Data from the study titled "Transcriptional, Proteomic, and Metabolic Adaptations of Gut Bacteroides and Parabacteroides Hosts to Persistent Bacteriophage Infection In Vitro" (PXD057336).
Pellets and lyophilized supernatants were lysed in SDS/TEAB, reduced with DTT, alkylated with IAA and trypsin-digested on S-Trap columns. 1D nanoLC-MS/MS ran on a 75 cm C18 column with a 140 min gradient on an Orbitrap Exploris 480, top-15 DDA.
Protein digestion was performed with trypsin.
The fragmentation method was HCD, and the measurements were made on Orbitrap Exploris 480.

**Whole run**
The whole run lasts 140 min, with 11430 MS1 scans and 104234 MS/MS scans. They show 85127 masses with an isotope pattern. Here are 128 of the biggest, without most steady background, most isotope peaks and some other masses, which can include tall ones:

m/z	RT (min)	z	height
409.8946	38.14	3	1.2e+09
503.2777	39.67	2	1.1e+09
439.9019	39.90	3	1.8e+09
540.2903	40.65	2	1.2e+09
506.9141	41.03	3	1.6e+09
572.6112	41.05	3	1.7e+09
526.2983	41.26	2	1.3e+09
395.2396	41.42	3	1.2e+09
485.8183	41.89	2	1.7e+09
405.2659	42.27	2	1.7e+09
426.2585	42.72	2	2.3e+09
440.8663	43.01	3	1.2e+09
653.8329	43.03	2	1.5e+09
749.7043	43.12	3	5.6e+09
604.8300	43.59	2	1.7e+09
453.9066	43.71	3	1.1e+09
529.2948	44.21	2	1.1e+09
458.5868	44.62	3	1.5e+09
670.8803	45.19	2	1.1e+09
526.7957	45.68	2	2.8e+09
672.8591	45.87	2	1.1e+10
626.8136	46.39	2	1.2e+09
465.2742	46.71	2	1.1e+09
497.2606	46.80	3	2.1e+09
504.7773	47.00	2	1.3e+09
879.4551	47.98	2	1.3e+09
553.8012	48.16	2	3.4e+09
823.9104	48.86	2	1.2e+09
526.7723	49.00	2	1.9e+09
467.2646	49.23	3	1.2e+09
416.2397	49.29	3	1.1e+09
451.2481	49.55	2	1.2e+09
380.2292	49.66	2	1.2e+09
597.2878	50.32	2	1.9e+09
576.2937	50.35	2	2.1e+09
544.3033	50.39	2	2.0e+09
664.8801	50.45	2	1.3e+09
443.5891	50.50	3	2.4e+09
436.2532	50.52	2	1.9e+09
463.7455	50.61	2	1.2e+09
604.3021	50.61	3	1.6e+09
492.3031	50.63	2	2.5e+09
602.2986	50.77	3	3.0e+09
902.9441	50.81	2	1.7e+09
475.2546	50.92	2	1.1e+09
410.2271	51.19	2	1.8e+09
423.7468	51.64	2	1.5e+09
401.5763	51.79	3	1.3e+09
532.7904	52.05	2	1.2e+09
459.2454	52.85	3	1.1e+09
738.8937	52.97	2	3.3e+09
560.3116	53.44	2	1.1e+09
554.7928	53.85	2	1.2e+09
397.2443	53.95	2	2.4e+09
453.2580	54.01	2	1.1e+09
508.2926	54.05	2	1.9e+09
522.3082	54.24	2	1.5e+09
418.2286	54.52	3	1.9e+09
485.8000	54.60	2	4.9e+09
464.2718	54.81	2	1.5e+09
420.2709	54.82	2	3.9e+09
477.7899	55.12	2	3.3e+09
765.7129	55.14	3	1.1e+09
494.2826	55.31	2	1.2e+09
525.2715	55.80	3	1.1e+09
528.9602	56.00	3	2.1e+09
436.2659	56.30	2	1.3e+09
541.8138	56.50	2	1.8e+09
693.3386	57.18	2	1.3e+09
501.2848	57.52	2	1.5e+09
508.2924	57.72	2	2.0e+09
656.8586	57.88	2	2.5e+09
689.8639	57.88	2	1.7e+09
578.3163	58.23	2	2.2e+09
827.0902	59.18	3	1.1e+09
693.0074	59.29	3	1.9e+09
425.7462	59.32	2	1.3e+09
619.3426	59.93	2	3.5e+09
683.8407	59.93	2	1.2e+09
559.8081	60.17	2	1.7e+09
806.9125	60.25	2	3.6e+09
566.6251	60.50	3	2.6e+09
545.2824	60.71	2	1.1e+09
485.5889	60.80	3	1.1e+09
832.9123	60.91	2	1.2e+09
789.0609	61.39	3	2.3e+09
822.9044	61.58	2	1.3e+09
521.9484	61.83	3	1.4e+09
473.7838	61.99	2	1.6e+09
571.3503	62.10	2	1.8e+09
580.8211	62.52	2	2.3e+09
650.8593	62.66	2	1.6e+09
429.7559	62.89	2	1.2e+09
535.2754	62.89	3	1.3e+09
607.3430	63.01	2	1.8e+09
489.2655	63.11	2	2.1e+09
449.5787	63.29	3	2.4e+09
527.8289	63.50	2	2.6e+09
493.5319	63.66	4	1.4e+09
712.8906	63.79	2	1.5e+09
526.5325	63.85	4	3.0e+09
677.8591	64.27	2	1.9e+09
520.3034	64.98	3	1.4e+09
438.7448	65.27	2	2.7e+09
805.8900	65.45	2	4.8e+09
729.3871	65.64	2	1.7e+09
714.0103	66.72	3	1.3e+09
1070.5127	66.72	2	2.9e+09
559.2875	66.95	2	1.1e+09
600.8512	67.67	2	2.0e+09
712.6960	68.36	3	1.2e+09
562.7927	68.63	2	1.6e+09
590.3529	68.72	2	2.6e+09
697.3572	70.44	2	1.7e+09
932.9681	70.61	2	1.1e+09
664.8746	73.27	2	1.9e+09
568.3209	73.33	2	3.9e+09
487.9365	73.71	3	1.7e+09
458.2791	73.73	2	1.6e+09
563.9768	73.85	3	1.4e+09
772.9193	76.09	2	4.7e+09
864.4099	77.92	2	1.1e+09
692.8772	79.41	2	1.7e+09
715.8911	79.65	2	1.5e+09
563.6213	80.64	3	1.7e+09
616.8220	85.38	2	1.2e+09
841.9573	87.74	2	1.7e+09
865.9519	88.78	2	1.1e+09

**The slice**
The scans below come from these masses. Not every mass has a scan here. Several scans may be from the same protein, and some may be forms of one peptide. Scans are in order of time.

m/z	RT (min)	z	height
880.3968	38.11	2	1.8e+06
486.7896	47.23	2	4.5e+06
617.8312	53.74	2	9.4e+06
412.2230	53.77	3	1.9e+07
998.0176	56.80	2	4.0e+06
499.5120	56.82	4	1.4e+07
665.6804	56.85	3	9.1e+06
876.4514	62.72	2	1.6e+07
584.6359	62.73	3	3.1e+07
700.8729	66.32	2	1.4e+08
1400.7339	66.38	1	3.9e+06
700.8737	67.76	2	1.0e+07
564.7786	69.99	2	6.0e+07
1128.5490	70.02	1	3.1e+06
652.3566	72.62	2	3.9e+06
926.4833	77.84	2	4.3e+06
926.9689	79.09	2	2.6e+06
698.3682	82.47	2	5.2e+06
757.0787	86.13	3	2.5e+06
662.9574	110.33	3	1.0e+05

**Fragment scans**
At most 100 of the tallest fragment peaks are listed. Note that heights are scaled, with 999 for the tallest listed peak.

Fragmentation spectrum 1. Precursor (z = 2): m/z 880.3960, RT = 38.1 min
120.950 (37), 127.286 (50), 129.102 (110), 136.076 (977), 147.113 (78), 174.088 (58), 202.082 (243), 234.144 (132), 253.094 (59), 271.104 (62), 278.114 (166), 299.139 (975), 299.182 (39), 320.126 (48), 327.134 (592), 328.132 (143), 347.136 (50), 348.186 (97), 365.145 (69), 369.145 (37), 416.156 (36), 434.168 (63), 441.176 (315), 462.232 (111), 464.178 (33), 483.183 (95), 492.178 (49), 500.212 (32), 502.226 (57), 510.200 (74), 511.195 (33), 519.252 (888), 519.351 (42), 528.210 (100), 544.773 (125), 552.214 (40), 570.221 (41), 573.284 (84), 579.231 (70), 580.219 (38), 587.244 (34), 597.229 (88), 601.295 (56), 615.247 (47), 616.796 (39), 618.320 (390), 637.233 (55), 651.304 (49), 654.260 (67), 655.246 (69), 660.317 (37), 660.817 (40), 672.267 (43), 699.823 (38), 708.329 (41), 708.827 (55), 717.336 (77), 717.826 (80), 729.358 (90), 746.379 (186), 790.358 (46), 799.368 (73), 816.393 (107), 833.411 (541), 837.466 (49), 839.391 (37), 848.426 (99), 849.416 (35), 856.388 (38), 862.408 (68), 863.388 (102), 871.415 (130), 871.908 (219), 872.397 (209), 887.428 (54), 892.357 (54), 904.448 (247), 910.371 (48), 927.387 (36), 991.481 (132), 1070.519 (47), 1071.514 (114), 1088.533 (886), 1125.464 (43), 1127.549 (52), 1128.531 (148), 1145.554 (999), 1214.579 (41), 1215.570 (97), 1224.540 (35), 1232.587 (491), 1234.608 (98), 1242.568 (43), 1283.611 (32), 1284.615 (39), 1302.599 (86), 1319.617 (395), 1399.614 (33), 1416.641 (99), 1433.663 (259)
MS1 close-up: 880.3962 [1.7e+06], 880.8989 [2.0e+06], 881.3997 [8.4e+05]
Top candidate: YYNSSGPSASQVGNNSK
Confidence: very strong
Matched peaks: y1 at 147.113 | y2 at 234.144 | y3 at 348.186 | y4 at 462.232 | y5 at 519.252 | y6 at 618.320 | y7 at 746.379 | y8 at 833.411 | y9 at 904.448 | y10 at 991.481 | y11 at 1088.533 | y11++ at 544.773 | y12 at 1145.554 | y12++ at 573.284 | y13 at 1232.587 | y13++ at 616.796 | y14 at 1319.617 | y14++ at 660.317 | y15 at 1433.663 | y15++ at 717.336 | b2 at 327.134 | b3 at 441.176 | b4 at 528.210 | b5 at 615.247 | b6 at 672.267 | b9 at 927.387 | y1-H2O at 129.102 | y5-NH3 at 502.226 | y6-NH3 at 601.295 | y7-NH3 at 729.358 | y8-NH3 at 816.393 | y9-NH3 at 887.428 | y11-H2O at 1070.519 | y11-NH3 at 1071.514 | y12-H2O at 1127.549 | y12-NH3 at 1128.531 | y13-H2O at 1214.579 | y13-NH3 at 1215.570 | y14-NH3 at 1302.599 | y14-H2O++ at 651.304 | y15-NH3 at 1416.641 | y15-H2O++ at 708.329 | y15-NH3++ at 708.827 | y16-NH3++ at 790.358 | b4-H2O at 510.200 | b5-H2O at 597.229 | a2 at 299.139 | a4 at 500.212 | a5 at 587.244 | int. NS-CO at 174.088 | int. NS at 202.082 | int. YN at 278.114 | int. YNS-H2O at 347.136 | int. YNS at 365.145 | Imm-Y at 136.076 | y14++ isotope at 660.817

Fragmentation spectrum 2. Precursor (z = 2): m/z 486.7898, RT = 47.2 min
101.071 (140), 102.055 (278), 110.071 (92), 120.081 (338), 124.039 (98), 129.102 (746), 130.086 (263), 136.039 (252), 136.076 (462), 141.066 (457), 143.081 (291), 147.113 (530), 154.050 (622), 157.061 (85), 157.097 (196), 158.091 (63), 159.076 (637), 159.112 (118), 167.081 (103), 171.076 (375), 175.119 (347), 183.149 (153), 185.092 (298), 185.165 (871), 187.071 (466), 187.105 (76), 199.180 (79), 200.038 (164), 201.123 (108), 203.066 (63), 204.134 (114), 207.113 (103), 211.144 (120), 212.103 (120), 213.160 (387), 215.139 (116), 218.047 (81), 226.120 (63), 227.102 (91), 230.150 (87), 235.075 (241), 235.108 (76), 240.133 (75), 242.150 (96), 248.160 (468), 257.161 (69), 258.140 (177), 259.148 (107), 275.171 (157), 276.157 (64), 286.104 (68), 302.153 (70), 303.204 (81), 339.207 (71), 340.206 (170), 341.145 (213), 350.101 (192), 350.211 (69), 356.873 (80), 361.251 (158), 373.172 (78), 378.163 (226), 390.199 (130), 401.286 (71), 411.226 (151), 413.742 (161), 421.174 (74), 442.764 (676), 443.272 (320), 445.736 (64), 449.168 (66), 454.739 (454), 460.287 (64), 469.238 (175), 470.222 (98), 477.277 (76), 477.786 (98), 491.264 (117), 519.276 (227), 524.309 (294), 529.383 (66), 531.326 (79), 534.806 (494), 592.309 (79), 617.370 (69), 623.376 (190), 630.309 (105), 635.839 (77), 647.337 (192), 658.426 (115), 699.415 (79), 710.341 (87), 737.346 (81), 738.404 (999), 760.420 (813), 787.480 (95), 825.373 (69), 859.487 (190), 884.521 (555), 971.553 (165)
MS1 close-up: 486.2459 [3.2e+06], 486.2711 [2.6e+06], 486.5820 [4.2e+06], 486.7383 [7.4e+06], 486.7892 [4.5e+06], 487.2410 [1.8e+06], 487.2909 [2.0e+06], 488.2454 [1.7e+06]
Top candidate: IVLQSEVGK
Confidence: very strong
Matched peaks: y1 at 147.113 | y2 at 204.134 | y3 at 303.204 | y5 at 519.276 | y6 at 647.337 | y7 at 760.420 | y8 at 859.487 | b2 at 213.160 | y1-H2O at 129.102 | y1-NH3 at 130.086 | y6-NH3 at 630.309 | b5-NH3 at 524.309 | a2 at 185.165 | precursor-H2O++ at 477.786 | int. SEVG at 373.172 | Imm-Q at 101.071 | Imm-E at 102.055

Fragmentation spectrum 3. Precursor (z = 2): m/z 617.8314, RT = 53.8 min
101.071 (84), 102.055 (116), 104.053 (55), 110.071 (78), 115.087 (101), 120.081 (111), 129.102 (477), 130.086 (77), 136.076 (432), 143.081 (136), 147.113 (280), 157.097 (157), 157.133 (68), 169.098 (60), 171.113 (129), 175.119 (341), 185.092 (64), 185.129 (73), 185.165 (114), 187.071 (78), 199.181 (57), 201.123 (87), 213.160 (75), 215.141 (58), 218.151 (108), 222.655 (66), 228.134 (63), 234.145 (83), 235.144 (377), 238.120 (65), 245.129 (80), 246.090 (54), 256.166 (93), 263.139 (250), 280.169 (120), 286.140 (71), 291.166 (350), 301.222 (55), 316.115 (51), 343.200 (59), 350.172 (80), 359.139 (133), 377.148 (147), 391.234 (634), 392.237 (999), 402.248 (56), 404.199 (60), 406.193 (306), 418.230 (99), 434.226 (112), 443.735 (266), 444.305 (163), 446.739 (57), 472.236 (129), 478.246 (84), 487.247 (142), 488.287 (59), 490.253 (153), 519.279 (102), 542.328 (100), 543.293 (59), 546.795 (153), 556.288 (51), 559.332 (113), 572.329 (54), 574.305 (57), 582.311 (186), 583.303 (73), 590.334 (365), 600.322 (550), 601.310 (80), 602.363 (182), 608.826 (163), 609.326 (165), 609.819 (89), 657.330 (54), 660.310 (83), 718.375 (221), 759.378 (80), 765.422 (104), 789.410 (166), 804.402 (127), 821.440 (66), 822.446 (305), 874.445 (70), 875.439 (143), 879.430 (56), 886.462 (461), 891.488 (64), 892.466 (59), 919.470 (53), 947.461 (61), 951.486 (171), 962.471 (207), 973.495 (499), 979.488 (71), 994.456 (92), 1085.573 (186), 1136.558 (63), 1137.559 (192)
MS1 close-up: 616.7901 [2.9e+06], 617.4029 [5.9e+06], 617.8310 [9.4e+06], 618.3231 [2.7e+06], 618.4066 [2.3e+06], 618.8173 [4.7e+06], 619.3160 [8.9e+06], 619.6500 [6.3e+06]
Top candidate: AALSAFDDRIR
Confidence: very strong
Matched peaks: y1 at 175.119 | y3 at 444.305 | y4 at 559.332 | y6 at 821.440 | y7 at 892.466 | y7++ at 446.739 | y8 at 979.488 | y8++ at 490.253 | y9++ at 546.795 | y10++ at 582.311 | b2 at 143.081 | b3 at 256.166 | b4 at 343.200 | b9 at 947.461 | y5-NH3 at 657.330 | y6-NH3 at 804.402 | y7-H2O at 874.445 | y7-NH3 at 875.439 | y8-NH3 at 962.471 | b6-H2O at 543.293 | a2 at 115.087 | a9 at 919.470 | precursor-H2O++ at 608.826 | precursor-NH3++ at 609.326 | Imm-F at 120.081
Further peaks fit a co-eluting peptide: VYSPATELAER (2+, m/z 618.32): b2 at 263.139 | b3 at 350.172 | y4 at 488.287 | y6 at 718.375 | y7 at 789.410 | y8 at 886.462 | y9 at 973.495 | y10 at 1136.558

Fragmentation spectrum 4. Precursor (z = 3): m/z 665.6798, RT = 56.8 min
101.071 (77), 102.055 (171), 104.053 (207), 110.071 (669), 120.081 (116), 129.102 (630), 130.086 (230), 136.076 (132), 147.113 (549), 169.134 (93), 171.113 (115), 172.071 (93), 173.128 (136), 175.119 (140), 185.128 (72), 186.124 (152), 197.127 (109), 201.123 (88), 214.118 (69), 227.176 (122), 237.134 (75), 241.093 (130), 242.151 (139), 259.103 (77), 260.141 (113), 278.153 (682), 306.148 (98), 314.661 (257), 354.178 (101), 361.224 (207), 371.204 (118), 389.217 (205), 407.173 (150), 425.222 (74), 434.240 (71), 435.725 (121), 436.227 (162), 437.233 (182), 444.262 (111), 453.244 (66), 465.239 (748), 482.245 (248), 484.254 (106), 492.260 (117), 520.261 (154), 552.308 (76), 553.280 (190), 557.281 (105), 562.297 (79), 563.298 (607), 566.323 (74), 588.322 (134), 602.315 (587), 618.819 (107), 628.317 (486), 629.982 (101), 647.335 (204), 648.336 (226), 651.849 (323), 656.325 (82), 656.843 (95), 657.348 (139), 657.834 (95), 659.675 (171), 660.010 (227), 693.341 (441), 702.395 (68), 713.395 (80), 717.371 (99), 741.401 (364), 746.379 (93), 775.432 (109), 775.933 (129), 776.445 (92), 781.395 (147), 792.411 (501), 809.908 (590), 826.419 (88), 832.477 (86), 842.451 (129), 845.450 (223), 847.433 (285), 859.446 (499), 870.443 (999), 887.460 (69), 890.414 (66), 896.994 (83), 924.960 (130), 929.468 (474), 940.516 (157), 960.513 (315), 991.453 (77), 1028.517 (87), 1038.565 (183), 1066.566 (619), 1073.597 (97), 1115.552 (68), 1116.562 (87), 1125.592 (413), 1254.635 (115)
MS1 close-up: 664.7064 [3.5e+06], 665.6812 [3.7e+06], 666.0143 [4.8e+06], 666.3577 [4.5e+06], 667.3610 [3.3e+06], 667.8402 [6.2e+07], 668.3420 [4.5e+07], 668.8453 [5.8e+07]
Top candidate: SRGQQAIEPVHVMQGVMK
Confidence: very strong
Matched peaks: y1 at 147.113 | y2 at 278.153 | y4 at 434.240 | y5 at 562.297 | y6 at 693.341 | y7 at 792.411 | y8 at 929.468 | y8++ at 465.239 | y10 at 1125.592 | y10++ at 563.298 | y11 at 1254.635 | b5 at 557.281 | b6 at 628.317 | b6++ at 314.661 | b7 at 741.401 | b7++ at 371.204 | b8 at 870.443 | b8++ at 435.725 | b9++ at 484.254 | b10 at 1066.566 | b11++ at 602.315 | b12++ at 651.849 | b13++ at 717.371 | b14++ at 781.395 | b15++ at 809.908 | b16++ at 859.446 | b17++ at 924.960 | y1-H2O at 129.102 | y1-NH3 at 130.086 | y2-H2O at 260.141 | y11-H2O++ at 618.819 | b6-NH3++ at 306.148 | a8 at 842.451 | a10 at 1038.565 | precursor-H2O+++ at 659.675 | precursor-NH3+++ at 660.010 | int. PV-CO at 169.134 | int. AI at 185.128 | int. PV at 197.127 | int. VH at 237.134 | Imm-Q at 101.071 | Imm-E at 102.055 | Imm-M at 104.053 | Imm-H at 110.071

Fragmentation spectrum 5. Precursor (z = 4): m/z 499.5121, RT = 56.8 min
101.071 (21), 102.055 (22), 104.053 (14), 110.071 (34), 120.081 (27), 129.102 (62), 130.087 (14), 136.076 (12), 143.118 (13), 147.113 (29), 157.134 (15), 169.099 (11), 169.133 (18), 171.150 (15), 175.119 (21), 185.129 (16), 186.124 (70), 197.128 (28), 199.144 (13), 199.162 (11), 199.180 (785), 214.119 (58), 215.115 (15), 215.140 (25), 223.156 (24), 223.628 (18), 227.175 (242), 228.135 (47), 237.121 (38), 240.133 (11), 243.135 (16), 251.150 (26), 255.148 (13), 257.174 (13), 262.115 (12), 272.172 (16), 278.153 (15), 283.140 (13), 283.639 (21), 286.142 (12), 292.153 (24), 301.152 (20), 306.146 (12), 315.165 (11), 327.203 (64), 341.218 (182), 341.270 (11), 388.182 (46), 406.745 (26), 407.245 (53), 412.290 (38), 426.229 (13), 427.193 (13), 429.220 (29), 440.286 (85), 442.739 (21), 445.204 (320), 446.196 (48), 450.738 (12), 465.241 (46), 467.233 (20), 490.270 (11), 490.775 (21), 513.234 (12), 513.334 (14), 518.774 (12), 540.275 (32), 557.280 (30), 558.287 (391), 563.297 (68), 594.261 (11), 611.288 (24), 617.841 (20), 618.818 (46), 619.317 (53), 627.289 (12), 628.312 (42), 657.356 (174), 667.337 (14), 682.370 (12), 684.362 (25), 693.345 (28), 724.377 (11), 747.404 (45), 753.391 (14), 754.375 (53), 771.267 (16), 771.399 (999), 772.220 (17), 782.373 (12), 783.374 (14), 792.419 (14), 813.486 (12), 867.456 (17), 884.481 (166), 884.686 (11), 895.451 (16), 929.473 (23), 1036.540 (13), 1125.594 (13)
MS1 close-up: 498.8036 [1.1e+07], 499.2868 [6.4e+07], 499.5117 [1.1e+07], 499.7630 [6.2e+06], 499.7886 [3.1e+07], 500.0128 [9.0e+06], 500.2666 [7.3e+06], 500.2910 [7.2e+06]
Same neutral mass as scan 4, at another charge and at about the same time. The peaks in common include that scan's y1, y2, y6, y7, y8, y8++, y10 and y10++.
Top candidate: SRGQQAIEPVHVMQGVMK
Confidence: strong
Matched peaks: y1 at 147.113 | y2 at 278.153 | y6 at 693.345 | y7 at 792.419 | y8 at 929.473 | y8++ at 465.241 | y10 at 1125.594 | y10++ at 563.297 | y12++ at 684.362 | b4 at 429.220 | b4++ at 215.115 | b5 at 557.280 | b6 at 628.312 | b15+++ at 540.275 | y1-H2O at 129.102 | y1-NH3 at 130.087 | y11-H2O++ at 618.818 | y11-NH3++ at 619.317 | y16-H2O++ at 867.456 | b6-NH3 at 611.288 | b6-NH3++ at 306.146 | b7-NH3 at 724.377 | Imm-Q at 101.071 | Imm-E at 102.055 | Imm-M at 104.053 | Imm-H at 110.071

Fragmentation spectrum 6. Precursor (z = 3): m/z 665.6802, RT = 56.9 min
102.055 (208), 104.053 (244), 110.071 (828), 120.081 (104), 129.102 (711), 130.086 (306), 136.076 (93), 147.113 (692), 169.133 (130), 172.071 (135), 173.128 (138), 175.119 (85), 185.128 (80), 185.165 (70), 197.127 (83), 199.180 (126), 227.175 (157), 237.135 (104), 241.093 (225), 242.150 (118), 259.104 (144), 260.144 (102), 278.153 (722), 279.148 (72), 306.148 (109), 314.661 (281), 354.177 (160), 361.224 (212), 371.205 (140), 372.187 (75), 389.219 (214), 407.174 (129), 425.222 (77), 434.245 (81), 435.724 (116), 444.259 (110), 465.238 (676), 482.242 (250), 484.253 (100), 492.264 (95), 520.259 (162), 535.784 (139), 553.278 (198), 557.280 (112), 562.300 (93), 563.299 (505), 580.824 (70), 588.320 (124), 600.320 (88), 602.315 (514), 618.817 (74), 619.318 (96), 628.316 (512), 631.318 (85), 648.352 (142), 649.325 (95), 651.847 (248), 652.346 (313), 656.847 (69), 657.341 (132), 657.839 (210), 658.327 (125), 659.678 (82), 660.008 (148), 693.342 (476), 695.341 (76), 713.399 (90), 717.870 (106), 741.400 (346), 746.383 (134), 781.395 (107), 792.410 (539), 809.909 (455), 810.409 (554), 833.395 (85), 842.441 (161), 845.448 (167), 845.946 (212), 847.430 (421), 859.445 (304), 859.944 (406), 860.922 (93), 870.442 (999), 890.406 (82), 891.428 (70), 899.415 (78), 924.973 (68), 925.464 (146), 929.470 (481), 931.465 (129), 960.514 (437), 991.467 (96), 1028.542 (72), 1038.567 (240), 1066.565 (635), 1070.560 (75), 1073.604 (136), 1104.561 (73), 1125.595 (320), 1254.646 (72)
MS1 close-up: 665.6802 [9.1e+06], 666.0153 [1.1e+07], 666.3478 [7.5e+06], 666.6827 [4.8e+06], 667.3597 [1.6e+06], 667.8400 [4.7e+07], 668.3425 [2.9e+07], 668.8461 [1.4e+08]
The same neutral mass as scan 5, at another charge and at about the same time. Recurring here: that scan's y1, y2, y6, y7, y8, y8++, y10 and y10++.
Top candidate: SRGQQAIEPVHVMQGVMK
Confidence: very strong
Matched peaks: y1 at 147.113 | y2 at 278.153 | y4 at 434.245 | y5 at 562.300 | y6 at 693.342 | y7 at 792.410 | y8 at 929.470 | y8++ at 465.238 | y9 at 1028.542 | y10 at 1125.595 | y10++ at 563.299 | b5 at 557.280 | b6 at 628.316 | b6++ at 314.661 | b7 at 741.400 | b7++ at 371.205 | b8 at 870.442 | b8++ at 435.724 | b9++ at 484.253 | b10 at 1066.565 | b11++ at 602.315 | b12++ at 651.847 | b14++ at 781.395 | b15++ at 809.909 | b16++ at 859.445 | b17++ at 924.973 | y1-H2O at 129.102 | y1-NH3 at 130.086 | y2-H2O at 260.144 | y11-H2O++ at 618.817 | b6-NH3++ at 306.148 | a6 at 600.320 | a10 at 1038.567 | precursor-H2O+++ at 659.678 | precursor-NH3+++ at 660.008 | int. PV-CO at 169.133 | int. AI at 185.128 | int. PV at 197.127 | int. VH at 237.135 | Imm-E at 102.055 | Imm-M at 104.053 | Imm-H at 110.071 | y11-H2O++ isotope at 619.318 | b12++ isotope at 652.346 | b15++ isotope at 810.409 | b16++ isotope at 859.944

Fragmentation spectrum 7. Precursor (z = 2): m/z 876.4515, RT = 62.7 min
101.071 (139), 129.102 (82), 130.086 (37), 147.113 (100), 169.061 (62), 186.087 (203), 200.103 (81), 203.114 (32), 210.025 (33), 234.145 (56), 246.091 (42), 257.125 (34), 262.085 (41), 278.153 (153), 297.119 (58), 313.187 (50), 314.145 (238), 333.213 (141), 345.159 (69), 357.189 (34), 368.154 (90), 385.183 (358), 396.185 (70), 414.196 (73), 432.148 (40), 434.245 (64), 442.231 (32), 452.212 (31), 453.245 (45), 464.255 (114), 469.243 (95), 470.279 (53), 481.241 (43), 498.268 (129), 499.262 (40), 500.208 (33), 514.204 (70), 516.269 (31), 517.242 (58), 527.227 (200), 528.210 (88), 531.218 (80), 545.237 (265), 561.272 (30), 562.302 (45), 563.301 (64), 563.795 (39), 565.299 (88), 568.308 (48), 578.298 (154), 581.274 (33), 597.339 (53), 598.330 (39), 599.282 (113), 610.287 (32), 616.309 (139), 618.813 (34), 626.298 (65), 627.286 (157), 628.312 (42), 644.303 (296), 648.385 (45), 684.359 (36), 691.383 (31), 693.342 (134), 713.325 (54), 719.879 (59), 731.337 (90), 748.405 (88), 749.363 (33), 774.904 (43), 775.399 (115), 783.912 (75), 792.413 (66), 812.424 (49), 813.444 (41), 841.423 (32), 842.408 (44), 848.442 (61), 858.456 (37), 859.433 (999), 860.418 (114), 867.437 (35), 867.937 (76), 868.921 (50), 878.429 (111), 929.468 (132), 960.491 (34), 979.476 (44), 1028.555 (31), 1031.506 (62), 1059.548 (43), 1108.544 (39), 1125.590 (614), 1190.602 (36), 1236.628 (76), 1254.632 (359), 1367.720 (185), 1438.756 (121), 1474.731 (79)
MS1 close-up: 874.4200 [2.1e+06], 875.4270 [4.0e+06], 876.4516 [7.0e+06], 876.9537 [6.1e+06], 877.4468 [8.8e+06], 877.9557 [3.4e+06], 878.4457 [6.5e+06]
Against scan 4, the neutral mass is about 243.13 Da lighter. Shared peaks include that scan's y4, y5, y6, y7, y8, y10, y10++ and y11. Moved by the same mass: scan 4's b5 to 314.145 (b3 here), b6 to 385.183 (b4 here), b7 to 498.268 (b5 here).
Top candidate: GQQAIEPVHVMQGVMK
Confidence: very strong
Matched peaks: y1 at 147.113 | y2 at 278.153 | y4 at 434.245 | y5 at 562.302 | y6 at 693.342 | y7 at 792.413 | y8 at 929.468 | y10 at 1125.590 | y10++ at 563.301 | y11 at 1254.632 | y12 at 1367.720 | y12++ at 684.359 | y13 at 1438.756 | y13++ at 719.879 | y14++ at 783.912 | b2 at 186.087 | b3 at 314.145 | b4 at 385.183 | b5 at 498.268 | b9 at 960.491 | b10 at 1059.548 | b11 at 1190.602 | b14 at 1474.731 | y1-H2O at 129.102 | y1-NH3 at 130.086 | y11-H2O at 1236.628 | y11-H2O++ at 618.813 | y14-H2O++ at 774.904 | b2-NH3 at 169.061 | b3-NH3 at 297.119 | b4-NH3 at 368.154 | b5-NH3 at 481.241 | b6-NH3 at 610.287 | a4 at 357.189 | precursor-H2O++ at 867.437 | precursor-NH3++ at 867.937 | int. QA at 200.103 | int. QQ at 257.125 | int. QAI at 313.187 | int. QAIE at 442.231 | Imm-Q at 101.071

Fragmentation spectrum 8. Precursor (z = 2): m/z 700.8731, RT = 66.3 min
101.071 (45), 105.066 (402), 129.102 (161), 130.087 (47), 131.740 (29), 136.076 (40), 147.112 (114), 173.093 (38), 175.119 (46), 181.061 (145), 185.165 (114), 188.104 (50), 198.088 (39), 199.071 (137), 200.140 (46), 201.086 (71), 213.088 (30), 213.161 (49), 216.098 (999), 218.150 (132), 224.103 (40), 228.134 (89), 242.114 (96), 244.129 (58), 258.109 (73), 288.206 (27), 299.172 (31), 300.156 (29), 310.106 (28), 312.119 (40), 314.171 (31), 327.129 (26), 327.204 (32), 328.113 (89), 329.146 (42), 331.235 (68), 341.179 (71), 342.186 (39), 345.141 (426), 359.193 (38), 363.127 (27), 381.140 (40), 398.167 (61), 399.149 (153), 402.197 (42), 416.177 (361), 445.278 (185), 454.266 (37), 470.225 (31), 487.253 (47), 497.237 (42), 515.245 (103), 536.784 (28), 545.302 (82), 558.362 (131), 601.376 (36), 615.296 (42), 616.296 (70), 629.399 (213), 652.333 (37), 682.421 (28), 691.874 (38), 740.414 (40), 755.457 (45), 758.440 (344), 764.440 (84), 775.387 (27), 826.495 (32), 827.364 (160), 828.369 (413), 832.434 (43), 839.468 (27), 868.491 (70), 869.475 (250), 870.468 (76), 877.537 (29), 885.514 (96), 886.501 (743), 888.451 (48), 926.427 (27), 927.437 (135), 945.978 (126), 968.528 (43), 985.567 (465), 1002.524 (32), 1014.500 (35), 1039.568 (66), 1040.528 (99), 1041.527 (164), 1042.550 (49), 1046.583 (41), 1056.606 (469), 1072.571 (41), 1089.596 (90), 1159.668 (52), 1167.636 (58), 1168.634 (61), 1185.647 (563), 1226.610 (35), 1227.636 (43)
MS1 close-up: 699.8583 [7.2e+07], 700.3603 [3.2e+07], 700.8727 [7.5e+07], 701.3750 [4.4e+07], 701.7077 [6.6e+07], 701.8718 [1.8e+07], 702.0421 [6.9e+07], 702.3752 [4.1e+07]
Top candidate: SQEAVQEALNLAK
Confidence: very strong
Matched peaks: y1 at 147.112 | y2 at 218.150 | y3 at 331.235 | y4 at 445.278 | y5 at 558.362 | y6 at 629.399 | y7 at 758.440 | y8 at 886.501 | y9 at 985.567 | y10 at 1056.606 | y11 at 1185.647 | b2 at 216.098 | b3 at 345.141 | b4 at 416.177 | b5 at 515.245 | y1-H2O at 129.102 | y1-NH3 at 130.087 | y2-H2O at 200.140 | y8-H2O at 868.491 | y8-NH3 at 869.475 | y11-H2O at 1167.636 | b2-H2O at 198.088 | b2-NH3 at 199.071 | b3-H2O at 327.129 | b3-NH3 at 328.113 | b4-H2O at 398.167 | b4-NH3 at 399.149 | b5-H2O at 497.237 | a2 at 188.104 | a5 at 487.253 | precursor-H2O++ at 691.874 | int. EA-CO at 173.093 | int. EA at 201.086 | int. VQ at 228.134 | int. QE at 258.109 | int. AVQ at 299.172 | int. EAV at 300.156 | int. EAL at 314.171 | int. QEA at 329.146 | Imm-Q at 101.071 | y11-H2O isotope at 1168.634

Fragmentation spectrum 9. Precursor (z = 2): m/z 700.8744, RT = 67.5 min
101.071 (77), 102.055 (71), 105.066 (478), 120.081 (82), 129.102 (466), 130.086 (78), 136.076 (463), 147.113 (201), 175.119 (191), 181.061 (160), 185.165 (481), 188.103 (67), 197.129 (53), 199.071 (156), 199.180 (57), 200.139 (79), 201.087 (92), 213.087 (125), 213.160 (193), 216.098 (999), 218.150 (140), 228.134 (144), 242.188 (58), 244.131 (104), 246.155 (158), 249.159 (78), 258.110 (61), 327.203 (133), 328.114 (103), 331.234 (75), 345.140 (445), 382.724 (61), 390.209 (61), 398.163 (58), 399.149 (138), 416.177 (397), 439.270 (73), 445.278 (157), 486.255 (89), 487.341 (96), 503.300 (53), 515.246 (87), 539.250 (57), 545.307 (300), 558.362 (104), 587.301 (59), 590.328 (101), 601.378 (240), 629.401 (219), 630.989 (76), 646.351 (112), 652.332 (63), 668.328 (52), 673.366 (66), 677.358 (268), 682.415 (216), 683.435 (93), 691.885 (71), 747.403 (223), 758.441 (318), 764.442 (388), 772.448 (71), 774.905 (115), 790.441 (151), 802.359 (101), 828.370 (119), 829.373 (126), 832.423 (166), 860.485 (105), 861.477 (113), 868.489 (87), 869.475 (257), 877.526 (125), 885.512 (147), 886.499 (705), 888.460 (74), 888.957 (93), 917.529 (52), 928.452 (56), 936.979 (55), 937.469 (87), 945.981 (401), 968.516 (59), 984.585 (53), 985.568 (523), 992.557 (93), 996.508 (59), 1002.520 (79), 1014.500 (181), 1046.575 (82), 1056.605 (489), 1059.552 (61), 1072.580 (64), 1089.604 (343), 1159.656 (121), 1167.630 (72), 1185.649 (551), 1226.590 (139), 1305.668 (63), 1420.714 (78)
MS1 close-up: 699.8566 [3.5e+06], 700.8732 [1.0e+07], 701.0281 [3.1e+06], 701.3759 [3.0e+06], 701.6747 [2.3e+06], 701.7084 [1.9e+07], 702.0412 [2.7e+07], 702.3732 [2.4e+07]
The same precursor as scan 8. Recurring here: scan 8's y4, y5, y6, y7, y8, y9, y10 and y11.
Top candidate: SQEAVQEALNLAK
Confidence: very strong
Matched peaks: y1 at 147.113 | y2 at 218.150 | y3 at 331.234 | y4 at 445.278 | y5 at 558.362 | y6 at 629.401 | y7 at 758.441 | y8 at 886.499 | y9 at 985.568 | y10 at 1056.605 | y11 at 1185.649 | b2 at 216.098 | b3 at 345.140 | b4 at 416.177 | b5 at 515.246 | y1-H2O at 129.102 | y1-NH3 at 130.086 | y2-H2O at 200.139 | y8-H2O at 868.489 | y8-NH3 at 869.475 | y11-H2O at 1167.630 | b2-NH3 at 199.071 | b3-NH3 at 328.114 | b4-H2O at 398.163 | b4-NH3 at 399.149 | a2 at 188.103 | Imm-Q at 101.071 | Imm-E at 102.055
Further peaks fit a co-eluting peptide: VINLDKDSEPDIYNAIKR (3+, m/z 701.71): y1 at 175.119 | b2 at 213.160 | b3 at 327.203 | y5 at 601.378 | y6 at 764.442 | y7 at 877.526 | y8 at 992.557 | y9 at 1089.604 | b11 at 1226.590 | y12 at 1420.714

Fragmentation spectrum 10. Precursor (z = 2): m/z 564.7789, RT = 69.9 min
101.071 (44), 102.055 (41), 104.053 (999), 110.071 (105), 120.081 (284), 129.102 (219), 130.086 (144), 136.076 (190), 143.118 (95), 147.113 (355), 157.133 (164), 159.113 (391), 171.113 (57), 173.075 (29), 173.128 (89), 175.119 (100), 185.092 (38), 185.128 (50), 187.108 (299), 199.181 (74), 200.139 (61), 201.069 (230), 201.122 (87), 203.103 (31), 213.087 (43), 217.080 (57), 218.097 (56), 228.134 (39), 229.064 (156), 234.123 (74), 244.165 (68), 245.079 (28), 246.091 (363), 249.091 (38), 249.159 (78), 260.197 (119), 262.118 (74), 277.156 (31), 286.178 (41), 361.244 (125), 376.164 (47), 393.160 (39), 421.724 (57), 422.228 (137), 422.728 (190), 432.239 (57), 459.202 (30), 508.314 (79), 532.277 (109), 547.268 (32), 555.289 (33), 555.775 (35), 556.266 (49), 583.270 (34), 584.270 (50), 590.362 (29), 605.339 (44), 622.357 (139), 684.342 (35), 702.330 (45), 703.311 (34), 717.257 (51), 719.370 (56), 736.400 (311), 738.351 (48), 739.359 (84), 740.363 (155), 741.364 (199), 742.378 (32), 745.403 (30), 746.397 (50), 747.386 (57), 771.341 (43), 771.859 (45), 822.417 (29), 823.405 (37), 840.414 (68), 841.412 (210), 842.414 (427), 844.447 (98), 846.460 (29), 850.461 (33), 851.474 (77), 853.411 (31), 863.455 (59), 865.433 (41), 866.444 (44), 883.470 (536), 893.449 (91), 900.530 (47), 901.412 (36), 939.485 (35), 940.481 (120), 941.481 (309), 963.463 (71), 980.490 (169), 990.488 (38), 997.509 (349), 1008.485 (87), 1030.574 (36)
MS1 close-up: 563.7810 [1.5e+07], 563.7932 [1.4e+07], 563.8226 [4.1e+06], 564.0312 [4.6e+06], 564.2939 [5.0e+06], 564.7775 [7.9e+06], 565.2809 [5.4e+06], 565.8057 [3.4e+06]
Top candidate: MNFNNFTIK
Confidence: very strong
Matched peaks: y1 at 147.113 | y2 at 260.197 | y3 at 361.244 | y4 at 508.314 | y5 at 622.357 | y6 at 736.400 | y7 at 883.470 | y8 at 997.509 | b2 at 246.091 | b3 at 393.160 | y1-H2O at 129.102 | y1-NH3 at 130.086 | y6-NH3 at 719.370 | y7-NH3 at 866.444 | y8-NH3 at 980.490 | b2-NH3 at 229.064 | a2 at 218.097 | precursor-H2O++ at 555.775 | precursor-NH3++ at 556.266 | int. NFN at 376.164 | Imm-M at 104.053 | Imm-F at 120.081

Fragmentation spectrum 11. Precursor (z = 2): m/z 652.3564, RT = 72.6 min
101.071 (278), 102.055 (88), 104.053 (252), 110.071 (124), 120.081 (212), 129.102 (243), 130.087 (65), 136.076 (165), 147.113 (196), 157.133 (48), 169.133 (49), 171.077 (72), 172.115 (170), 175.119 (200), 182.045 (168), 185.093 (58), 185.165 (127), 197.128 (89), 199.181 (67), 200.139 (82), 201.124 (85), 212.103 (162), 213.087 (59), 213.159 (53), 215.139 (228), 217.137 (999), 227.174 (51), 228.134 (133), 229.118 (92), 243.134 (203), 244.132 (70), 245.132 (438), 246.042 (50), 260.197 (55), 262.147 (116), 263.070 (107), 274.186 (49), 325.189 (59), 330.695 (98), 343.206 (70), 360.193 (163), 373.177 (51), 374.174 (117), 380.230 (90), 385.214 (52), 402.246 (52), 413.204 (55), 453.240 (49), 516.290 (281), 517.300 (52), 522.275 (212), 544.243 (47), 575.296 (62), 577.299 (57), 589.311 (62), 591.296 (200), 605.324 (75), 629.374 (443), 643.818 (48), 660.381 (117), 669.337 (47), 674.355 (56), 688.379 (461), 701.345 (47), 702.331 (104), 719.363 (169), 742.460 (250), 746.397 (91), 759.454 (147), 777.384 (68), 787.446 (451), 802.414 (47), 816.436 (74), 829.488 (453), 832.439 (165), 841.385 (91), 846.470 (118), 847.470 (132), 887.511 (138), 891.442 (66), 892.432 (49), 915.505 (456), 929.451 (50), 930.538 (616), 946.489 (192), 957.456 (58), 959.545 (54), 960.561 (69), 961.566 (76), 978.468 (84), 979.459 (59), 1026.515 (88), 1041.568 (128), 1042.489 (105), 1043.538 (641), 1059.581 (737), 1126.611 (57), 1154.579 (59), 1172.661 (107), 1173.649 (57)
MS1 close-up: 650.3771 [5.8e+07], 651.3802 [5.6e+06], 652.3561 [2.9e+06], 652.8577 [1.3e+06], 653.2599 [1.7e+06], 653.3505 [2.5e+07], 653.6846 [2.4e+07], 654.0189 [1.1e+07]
Top candidate: MLETSILNQVR
Confidence: very strong
Matched peaks: y1 at 175.119 | y2 at 274.186 | y3 at 402.246 | y4 at 516.290 | y5 at 629.374 | y6 at 742.460 | y7 at 829.488 | y8 at 930.538 | y9 at 1059.581 | y10 at 1172.661 | b2 at 245.132 | b3 at 374.174 | y9-H2O at 1041.568 | b5-H2O at 544.243 | a2 at 217.137 | Imm-Q at 101.071 | Imm-E at 102.055 | Imm-M at 104.053
Further peaks fit a co-eluting peptide: IDRFGVVQPNIQSLEDK (3+, m/z 653.35): y1 at 147.113 | b2 at 229.118 | b5 at 589.311 | y5 at 591.296 | b6 at 688.379 | y6 at 719.363 | b7 at 787.446 | y7 at 832.439 | b8 at 915.505 | y8 at 946.489 | y9 at 1043.538

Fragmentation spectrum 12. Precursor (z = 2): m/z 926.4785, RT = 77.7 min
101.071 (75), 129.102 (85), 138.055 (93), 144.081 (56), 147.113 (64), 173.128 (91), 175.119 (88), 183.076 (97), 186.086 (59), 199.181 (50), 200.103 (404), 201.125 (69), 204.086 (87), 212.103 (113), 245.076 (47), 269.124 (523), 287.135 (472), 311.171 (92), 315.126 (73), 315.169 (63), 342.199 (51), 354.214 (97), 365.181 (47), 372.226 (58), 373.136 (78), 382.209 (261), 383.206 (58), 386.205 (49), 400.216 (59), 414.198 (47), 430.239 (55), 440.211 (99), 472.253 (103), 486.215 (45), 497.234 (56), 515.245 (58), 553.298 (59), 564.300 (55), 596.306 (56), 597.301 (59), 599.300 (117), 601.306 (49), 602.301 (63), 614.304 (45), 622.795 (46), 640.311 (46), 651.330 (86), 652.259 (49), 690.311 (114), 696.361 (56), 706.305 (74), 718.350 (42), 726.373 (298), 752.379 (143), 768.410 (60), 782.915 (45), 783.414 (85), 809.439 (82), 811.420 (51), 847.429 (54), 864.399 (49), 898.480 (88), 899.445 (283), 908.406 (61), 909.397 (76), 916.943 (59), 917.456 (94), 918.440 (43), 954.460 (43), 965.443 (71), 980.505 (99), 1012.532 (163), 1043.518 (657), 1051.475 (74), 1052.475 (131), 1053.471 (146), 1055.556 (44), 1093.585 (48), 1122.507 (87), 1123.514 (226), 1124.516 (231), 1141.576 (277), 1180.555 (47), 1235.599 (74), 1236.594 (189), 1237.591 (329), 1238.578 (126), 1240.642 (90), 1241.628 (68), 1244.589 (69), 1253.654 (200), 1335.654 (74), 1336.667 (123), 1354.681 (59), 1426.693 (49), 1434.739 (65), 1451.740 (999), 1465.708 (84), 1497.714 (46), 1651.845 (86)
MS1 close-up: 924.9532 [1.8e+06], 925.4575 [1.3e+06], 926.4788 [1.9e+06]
Top candidate: AQSLPNVEIFTSSQTTK isolated at M+1
Confidence: very strong
Matched peaks: y1 at 147.113 | y5 at 564.300 | y6 at 651.330 | y7 at 752.379 | y8 at 899.445 | y9 at 1012.532 | y10 at 1141.576 | y11 at 1240.642 | y12 at 1354.681 | y13 at 1451.740 | y13++ at 726.373 | y14++ at 782.915 | y15 at 1651.845 | b2 at 200.103 | b3 at 287.135 | b4 at 400.216 | y1-H2O at 129.102 | y12-H2O at 1336.667 | b2-NH3 at 183.076 | b3-H2O at 269.124 | b4-H2O at 382.209 | a4 at 372.226 | precursor-NH3++ at 917.456 | int. SL-CO at 173.128 | int. SL at 201.125 | int. PN at 212.103 | int. PNV at 311.171 | int. PNVE at 440.211 | int. PNVEI at 553.298 | Imm-Q at 101.071 | y14++ isotope at 783.414

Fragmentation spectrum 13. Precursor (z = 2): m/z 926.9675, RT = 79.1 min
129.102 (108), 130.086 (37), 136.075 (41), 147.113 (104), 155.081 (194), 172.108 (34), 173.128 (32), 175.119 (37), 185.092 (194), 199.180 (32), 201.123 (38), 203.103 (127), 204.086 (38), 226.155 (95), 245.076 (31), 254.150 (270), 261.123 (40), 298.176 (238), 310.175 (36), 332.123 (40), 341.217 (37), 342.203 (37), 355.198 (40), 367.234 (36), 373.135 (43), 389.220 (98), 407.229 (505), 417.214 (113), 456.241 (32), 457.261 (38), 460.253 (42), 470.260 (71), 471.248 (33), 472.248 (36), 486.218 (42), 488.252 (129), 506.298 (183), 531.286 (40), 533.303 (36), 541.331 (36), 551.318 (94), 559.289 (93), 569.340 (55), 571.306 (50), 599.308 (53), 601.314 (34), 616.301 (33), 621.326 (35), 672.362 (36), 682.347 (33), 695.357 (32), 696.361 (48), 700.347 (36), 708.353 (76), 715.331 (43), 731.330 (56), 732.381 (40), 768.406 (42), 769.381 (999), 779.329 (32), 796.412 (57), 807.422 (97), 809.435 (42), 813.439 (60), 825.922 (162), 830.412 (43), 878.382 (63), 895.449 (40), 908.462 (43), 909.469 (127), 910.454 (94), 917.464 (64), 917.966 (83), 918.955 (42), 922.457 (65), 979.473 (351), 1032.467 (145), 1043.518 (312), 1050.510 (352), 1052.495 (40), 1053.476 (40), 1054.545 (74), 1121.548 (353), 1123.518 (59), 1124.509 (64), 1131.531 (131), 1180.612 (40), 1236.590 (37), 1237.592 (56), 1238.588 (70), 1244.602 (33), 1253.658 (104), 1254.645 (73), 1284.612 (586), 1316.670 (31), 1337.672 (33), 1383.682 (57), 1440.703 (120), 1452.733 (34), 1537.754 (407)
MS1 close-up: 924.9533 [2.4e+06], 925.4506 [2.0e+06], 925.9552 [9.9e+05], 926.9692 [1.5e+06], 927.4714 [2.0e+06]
Top candidate: TTLPGVYAAGDVSDVPYK
Confidence: very strong
Matched peaks: y1 at 147.113 | y2 at 310.175 | y3 at 407.229 | y4 at 506.298 | y5 at 621.326 | y6 at 708.353 | y7 at 807.422 | y8 at 922.457 | y9 at 979.473 | y10 at 1050.510 | y11 at 1121.548 | y12 at 1284.612 | y13 at 1383.682 | y14 at 1440.703 | y15 at 1537.754 | y15++ at 769.381 | y16++ at 825.922 | b2 at 203.103 | b5 at 470.260 | y1-H2O at 129.102 | y1-NH3 at 130.086 | y3-H2O at 389.220 | b2-H2O at 185.092 | b3-H2O at 298.176 | b6-H2O at 551.318 | precursor-H2O++ at 917.966 | int. PG at 155.081 | int. PGV at 254.150 | int. PY at 261.123 | int. LPGV at 367.234 | int. PGVY at 417.214 | int. PGVYA at 488.252 | int. PGVYAA at 559.289 | Imm-Y at 136.075

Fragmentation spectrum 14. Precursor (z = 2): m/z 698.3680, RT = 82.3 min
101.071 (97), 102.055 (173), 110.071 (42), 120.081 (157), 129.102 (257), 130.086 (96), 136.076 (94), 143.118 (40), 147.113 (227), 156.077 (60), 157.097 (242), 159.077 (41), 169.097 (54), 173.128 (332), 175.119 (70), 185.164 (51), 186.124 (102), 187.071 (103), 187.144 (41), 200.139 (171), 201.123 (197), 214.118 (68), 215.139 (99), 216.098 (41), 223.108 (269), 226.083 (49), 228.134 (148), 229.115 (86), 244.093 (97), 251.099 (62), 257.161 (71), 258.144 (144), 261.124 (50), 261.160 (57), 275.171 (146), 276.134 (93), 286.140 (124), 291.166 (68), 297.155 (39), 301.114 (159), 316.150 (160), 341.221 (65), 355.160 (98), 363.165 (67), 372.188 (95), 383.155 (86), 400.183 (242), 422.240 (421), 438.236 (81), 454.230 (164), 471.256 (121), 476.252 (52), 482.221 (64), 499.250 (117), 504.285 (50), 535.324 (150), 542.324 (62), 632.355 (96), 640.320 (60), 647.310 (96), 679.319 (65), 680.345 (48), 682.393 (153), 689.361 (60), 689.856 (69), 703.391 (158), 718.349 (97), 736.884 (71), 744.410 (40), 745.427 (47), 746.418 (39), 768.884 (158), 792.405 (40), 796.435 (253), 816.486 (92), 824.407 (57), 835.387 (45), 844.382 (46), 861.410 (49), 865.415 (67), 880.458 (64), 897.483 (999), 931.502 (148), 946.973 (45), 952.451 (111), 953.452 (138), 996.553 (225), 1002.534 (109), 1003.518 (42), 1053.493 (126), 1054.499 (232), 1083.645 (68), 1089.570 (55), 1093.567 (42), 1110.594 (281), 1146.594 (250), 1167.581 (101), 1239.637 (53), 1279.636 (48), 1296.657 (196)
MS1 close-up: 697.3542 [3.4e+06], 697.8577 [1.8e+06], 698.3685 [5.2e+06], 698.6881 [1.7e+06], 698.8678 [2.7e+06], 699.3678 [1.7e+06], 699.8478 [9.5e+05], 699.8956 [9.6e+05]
Top candidate: VGENVTNFIFQK
Confidence: very strong
Matched peaks: y1 at 147.113 | y2 at 275.171 | y3 at 422.240 | y4 at 535.324 | y5 at 682.393 | y6 at 796.435 | y7 at 897.483 | y8 at 996.553 | y9 at 1110.594 | y10 at 1239.637 | y11 at 1296.657 | b2 at 157.097 | b3 at 286.140 | b4 at 400.183 | b5 at 499.250 | b8 at 861.410 | y1-NH3 at 130.086 | y2-H2O at 257.161 | y7-NH3 at 880.458 | y9-NH3 at 1093.567 | y11-NH3 at 1279.636 | y11-NH3++ at 640.320 | b4-NH3 at 383.155 | b5-NH3 at 482.221 | b8-NH3 at 844.382 | a2 at 129.102 | a3 at 258.144 | a4 at 372.188 | a5 at 471.256 | precursor-H2O++ at 689.361 | precursor-NH3++ at 689.856 | int. GE-CO at 159.077 | int. VT-CO at 173.128 | int. NV-CO at 186.124 | int. GE at 187.071 | int. VT at 201.123 | int. NV at 214.118 | int. TN at 216.098 | int. EN-H2O at 226.083 | int. EN at 244.093 | int. FI at 261.160 | int. FQ at 276.134 | int. GEN at 301.114 | int. TNF at 363.165 | int. TNFI at 476.252 | Imm-Q at 101.071 | Imm-E at 102.055 | Imm-F at 120.081
Further peaks fit a co-eluting peptide: NLLTSFAGESQAR (2+, m/z 697.35): y1 at 175.119 | b2 at 228.134 | b3 at 341.221 | y6 at 647.310 | y7 at 718.349 | y8 at 865.415 | y9 at 952.451 | y10 at 1053.493

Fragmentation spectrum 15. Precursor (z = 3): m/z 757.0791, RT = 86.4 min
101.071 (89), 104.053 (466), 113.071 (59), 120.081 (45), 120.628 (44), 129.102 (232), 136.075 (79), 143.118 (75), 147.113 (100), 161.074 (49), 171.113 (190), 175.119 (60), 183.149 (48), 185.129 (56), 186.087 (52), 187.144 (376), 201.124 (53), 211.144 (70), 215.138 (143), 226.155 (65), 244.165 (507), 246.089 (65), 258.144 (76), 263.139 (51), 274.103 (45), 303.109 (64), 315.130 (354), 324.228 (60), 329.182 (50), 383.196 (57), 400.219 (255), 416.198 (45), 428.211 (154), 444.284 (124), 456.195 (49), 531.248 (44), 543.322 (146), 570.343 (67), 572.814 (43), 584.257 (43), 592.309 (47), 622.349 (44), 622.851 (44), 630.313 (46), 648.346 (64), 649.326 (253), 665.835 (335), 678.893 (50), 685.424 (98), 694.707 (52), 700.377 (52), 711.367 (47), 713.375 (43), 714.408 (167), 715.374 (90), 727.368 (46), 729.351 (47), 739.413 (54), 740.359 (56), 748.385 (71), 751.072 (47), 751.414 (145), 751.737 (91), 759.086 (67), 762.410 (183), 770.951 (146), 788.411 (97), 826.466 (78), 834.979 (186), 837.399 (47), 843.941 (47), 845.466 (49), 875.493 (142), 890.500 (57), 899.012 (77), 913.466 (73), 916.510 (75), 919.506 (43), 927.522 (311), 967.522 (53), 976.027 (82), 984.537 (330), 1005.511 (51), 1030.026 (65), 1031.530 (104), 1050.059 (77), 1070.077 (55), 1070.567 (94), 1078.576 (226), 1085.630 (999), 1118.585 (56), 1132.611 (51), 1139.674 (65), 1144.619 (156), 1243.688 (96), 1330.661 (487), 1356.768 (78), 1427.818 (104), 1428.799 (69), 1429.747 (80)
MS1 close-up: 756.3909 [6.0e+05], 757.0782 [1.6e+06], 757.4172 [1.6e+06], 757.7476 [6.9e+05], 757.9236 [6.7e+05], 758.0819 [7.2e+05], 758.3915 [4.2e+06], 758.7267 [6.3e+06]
Top candidate: LGMNGQQIALVLDKQTDSLPK
Confidence: very strong
Matched peaks: y1 at 147.113 | y2 at 244.165 | y4 at 444.284 | y7 at 788.411 | y8 at 916.510 | y9 at 1031.530 | y10 at 1144.619 | y10++ at 572.814 | y11 at 1243.688 | y11++ at 622.349 | y12 at 1356.768 | y12++ at 678.893 | y13 at 1427.818 | y13++ at 714.408 | y14++ at 770.951 | y15++ at 834.979 | y16++ at 899.012 | y17++ at 927.522 | y18++ at 984.537 | y19++ at 1050.059 | y19+++ at 700.377 | y20++ at 1078.576 | b2 at 171.113 | b4 at 416.198 | b9 at 913.466 | y1-H2O at 129.102 | y2-H2O at 226.155 | y15-NH3++ at 826.466 | y16-NH3++ at 890.500 | y18-NH3++ at 976.027 | b5-NH3 at 456.195 | b6-NH3 at 584.257 | a2 at 143.118 | precursor-H2O+++ at 751.072 | precursor-NH3+++ at 751.414 | int. GMN at 303.109 | Imm-Q at 101.071 | Imm-M at 104.053 | y11++ isotope at 622.851
Further peaks fit a co-eluting peptide: AGADIPLLIGGATTSR (2+, m/z 756.92): y1 at 175.119 | b4 at 315.130 | b5 at 428.211 | y6 at 592.309 | y7 at 649.326 | y8 at 762.410 | y9 at 875.493 | y11 at 1085.630

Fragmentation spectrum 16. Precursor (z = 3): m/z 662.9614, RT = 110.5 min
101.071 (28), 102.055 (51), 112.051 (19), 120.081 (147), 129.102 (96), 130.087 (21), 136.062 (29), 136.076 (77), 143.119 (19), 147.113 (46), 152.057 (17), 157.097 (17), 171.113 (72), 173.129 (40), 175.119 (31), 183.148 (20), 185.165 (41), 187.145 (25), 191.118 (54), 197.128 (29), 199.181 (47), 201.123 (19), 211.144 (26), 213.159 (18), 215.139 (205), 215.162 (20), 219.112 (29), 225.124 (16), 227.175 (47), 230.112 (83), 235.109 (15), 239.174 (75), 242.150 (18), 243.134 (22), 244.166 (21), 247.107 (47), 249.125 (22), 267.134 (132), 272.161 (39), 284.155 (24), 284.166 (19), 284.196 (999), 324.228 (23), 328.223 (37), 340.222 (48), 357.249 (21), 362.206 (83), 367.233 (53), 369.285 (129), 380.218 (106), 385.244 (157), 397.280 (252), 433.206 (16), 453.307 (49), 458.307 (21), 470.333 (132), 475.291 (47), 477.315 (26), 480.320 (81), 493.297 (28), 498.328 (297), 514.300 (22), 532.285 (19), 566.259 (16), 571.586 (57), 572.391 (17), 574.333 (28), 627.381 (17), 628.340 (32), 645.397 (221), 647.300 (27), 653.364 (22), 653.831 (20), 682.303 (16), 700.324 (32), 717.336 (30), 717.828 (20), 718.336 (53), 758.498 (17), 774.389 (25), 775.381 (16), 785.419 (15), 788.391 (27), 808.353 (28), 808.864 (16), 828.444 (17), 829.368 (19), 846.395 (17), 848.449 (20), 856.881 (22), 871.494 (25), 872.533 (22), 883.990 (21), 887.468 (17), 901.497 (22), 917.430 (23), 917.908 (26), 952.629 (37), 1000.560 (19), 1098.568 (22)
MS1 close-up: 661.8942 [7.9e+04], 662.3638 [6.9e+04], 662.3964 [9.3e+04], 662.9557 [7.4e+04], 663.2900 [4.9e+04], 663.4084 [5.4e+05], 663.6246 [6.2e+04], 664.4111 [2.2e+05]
Top candidate: no confident match

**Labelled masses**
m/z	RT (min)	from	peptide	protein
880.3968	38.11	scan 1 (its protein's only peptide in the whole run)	YYNSSGPSASQVGNNSK	TonB dependent receptor (A0A6N2X4X7) (rests on one peptide)
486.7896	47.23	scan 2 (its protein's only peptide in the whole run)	IVLQSEVGK	histidine kinase (A0A6N2VLZ1) (rests on one peptide)
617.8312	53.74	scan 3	AALSAFDDRIR	ahpF
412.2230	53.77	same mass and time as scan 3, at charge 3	AALSAFDDRIR	ahpF
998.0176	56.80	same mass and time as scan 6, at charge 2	SRGQQAIEPVHVMQGVMK	clpB
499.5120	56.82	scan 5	SRGQQAIEPVHVMQGVMK	clpB
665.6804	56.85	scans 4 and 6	SRGQQAIEPVHVMQGVMK	clpB
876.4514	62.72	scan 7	GQQAIEPVHVMQGVMK	clpB
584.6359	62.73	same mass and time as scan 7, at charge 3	GQQAIEPVHVMQGVMK	clpB
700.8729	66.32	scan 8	SQEAVQEALNLAK	clpB
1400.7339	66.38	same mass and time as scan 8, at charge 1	SQEAVQEALNLAK	clpB
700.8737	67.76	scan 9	SQEAVQEALNLAK	clpB
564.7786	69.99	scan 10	MNFNNFTIK	clpB
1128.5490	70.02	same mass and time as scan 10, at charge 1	MNFNNFTIK	clpB
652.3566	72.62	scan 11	MLETSILNQVR	ahpF
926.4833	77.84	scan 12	AQSLPNVEIFTSSQTTK isolated at M+1	ahpF
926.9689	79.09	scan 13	TTLPGVYAAGDVSDVPYK	ahpF
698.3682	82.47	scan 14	VGENVTNFIFQK	clpB
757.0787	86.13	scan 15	LGMNGQQIALVLDKQTDSLPK	clpB
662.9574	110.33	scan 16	not assigned	-

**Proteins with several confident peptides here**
- Scans 3, 11, 12 and 13: 4 peptides of Alkyl hydroperoxide reductase subunit F (ahpF, A0A415NFW9, Bacteroides intestinalis). These scans cover residues 1-11, 399-415, 477-494 and 506-516 of its 519 residues.
- Scans 4, 5, 6, 7, 8, 9, 10, 14 and 15: 6 peptides of Chaperone protein ClpB (clpB, A0A3E4KXN7, Bacteroides intestinalis). These scans cover residues 1-73 of its 862 residues.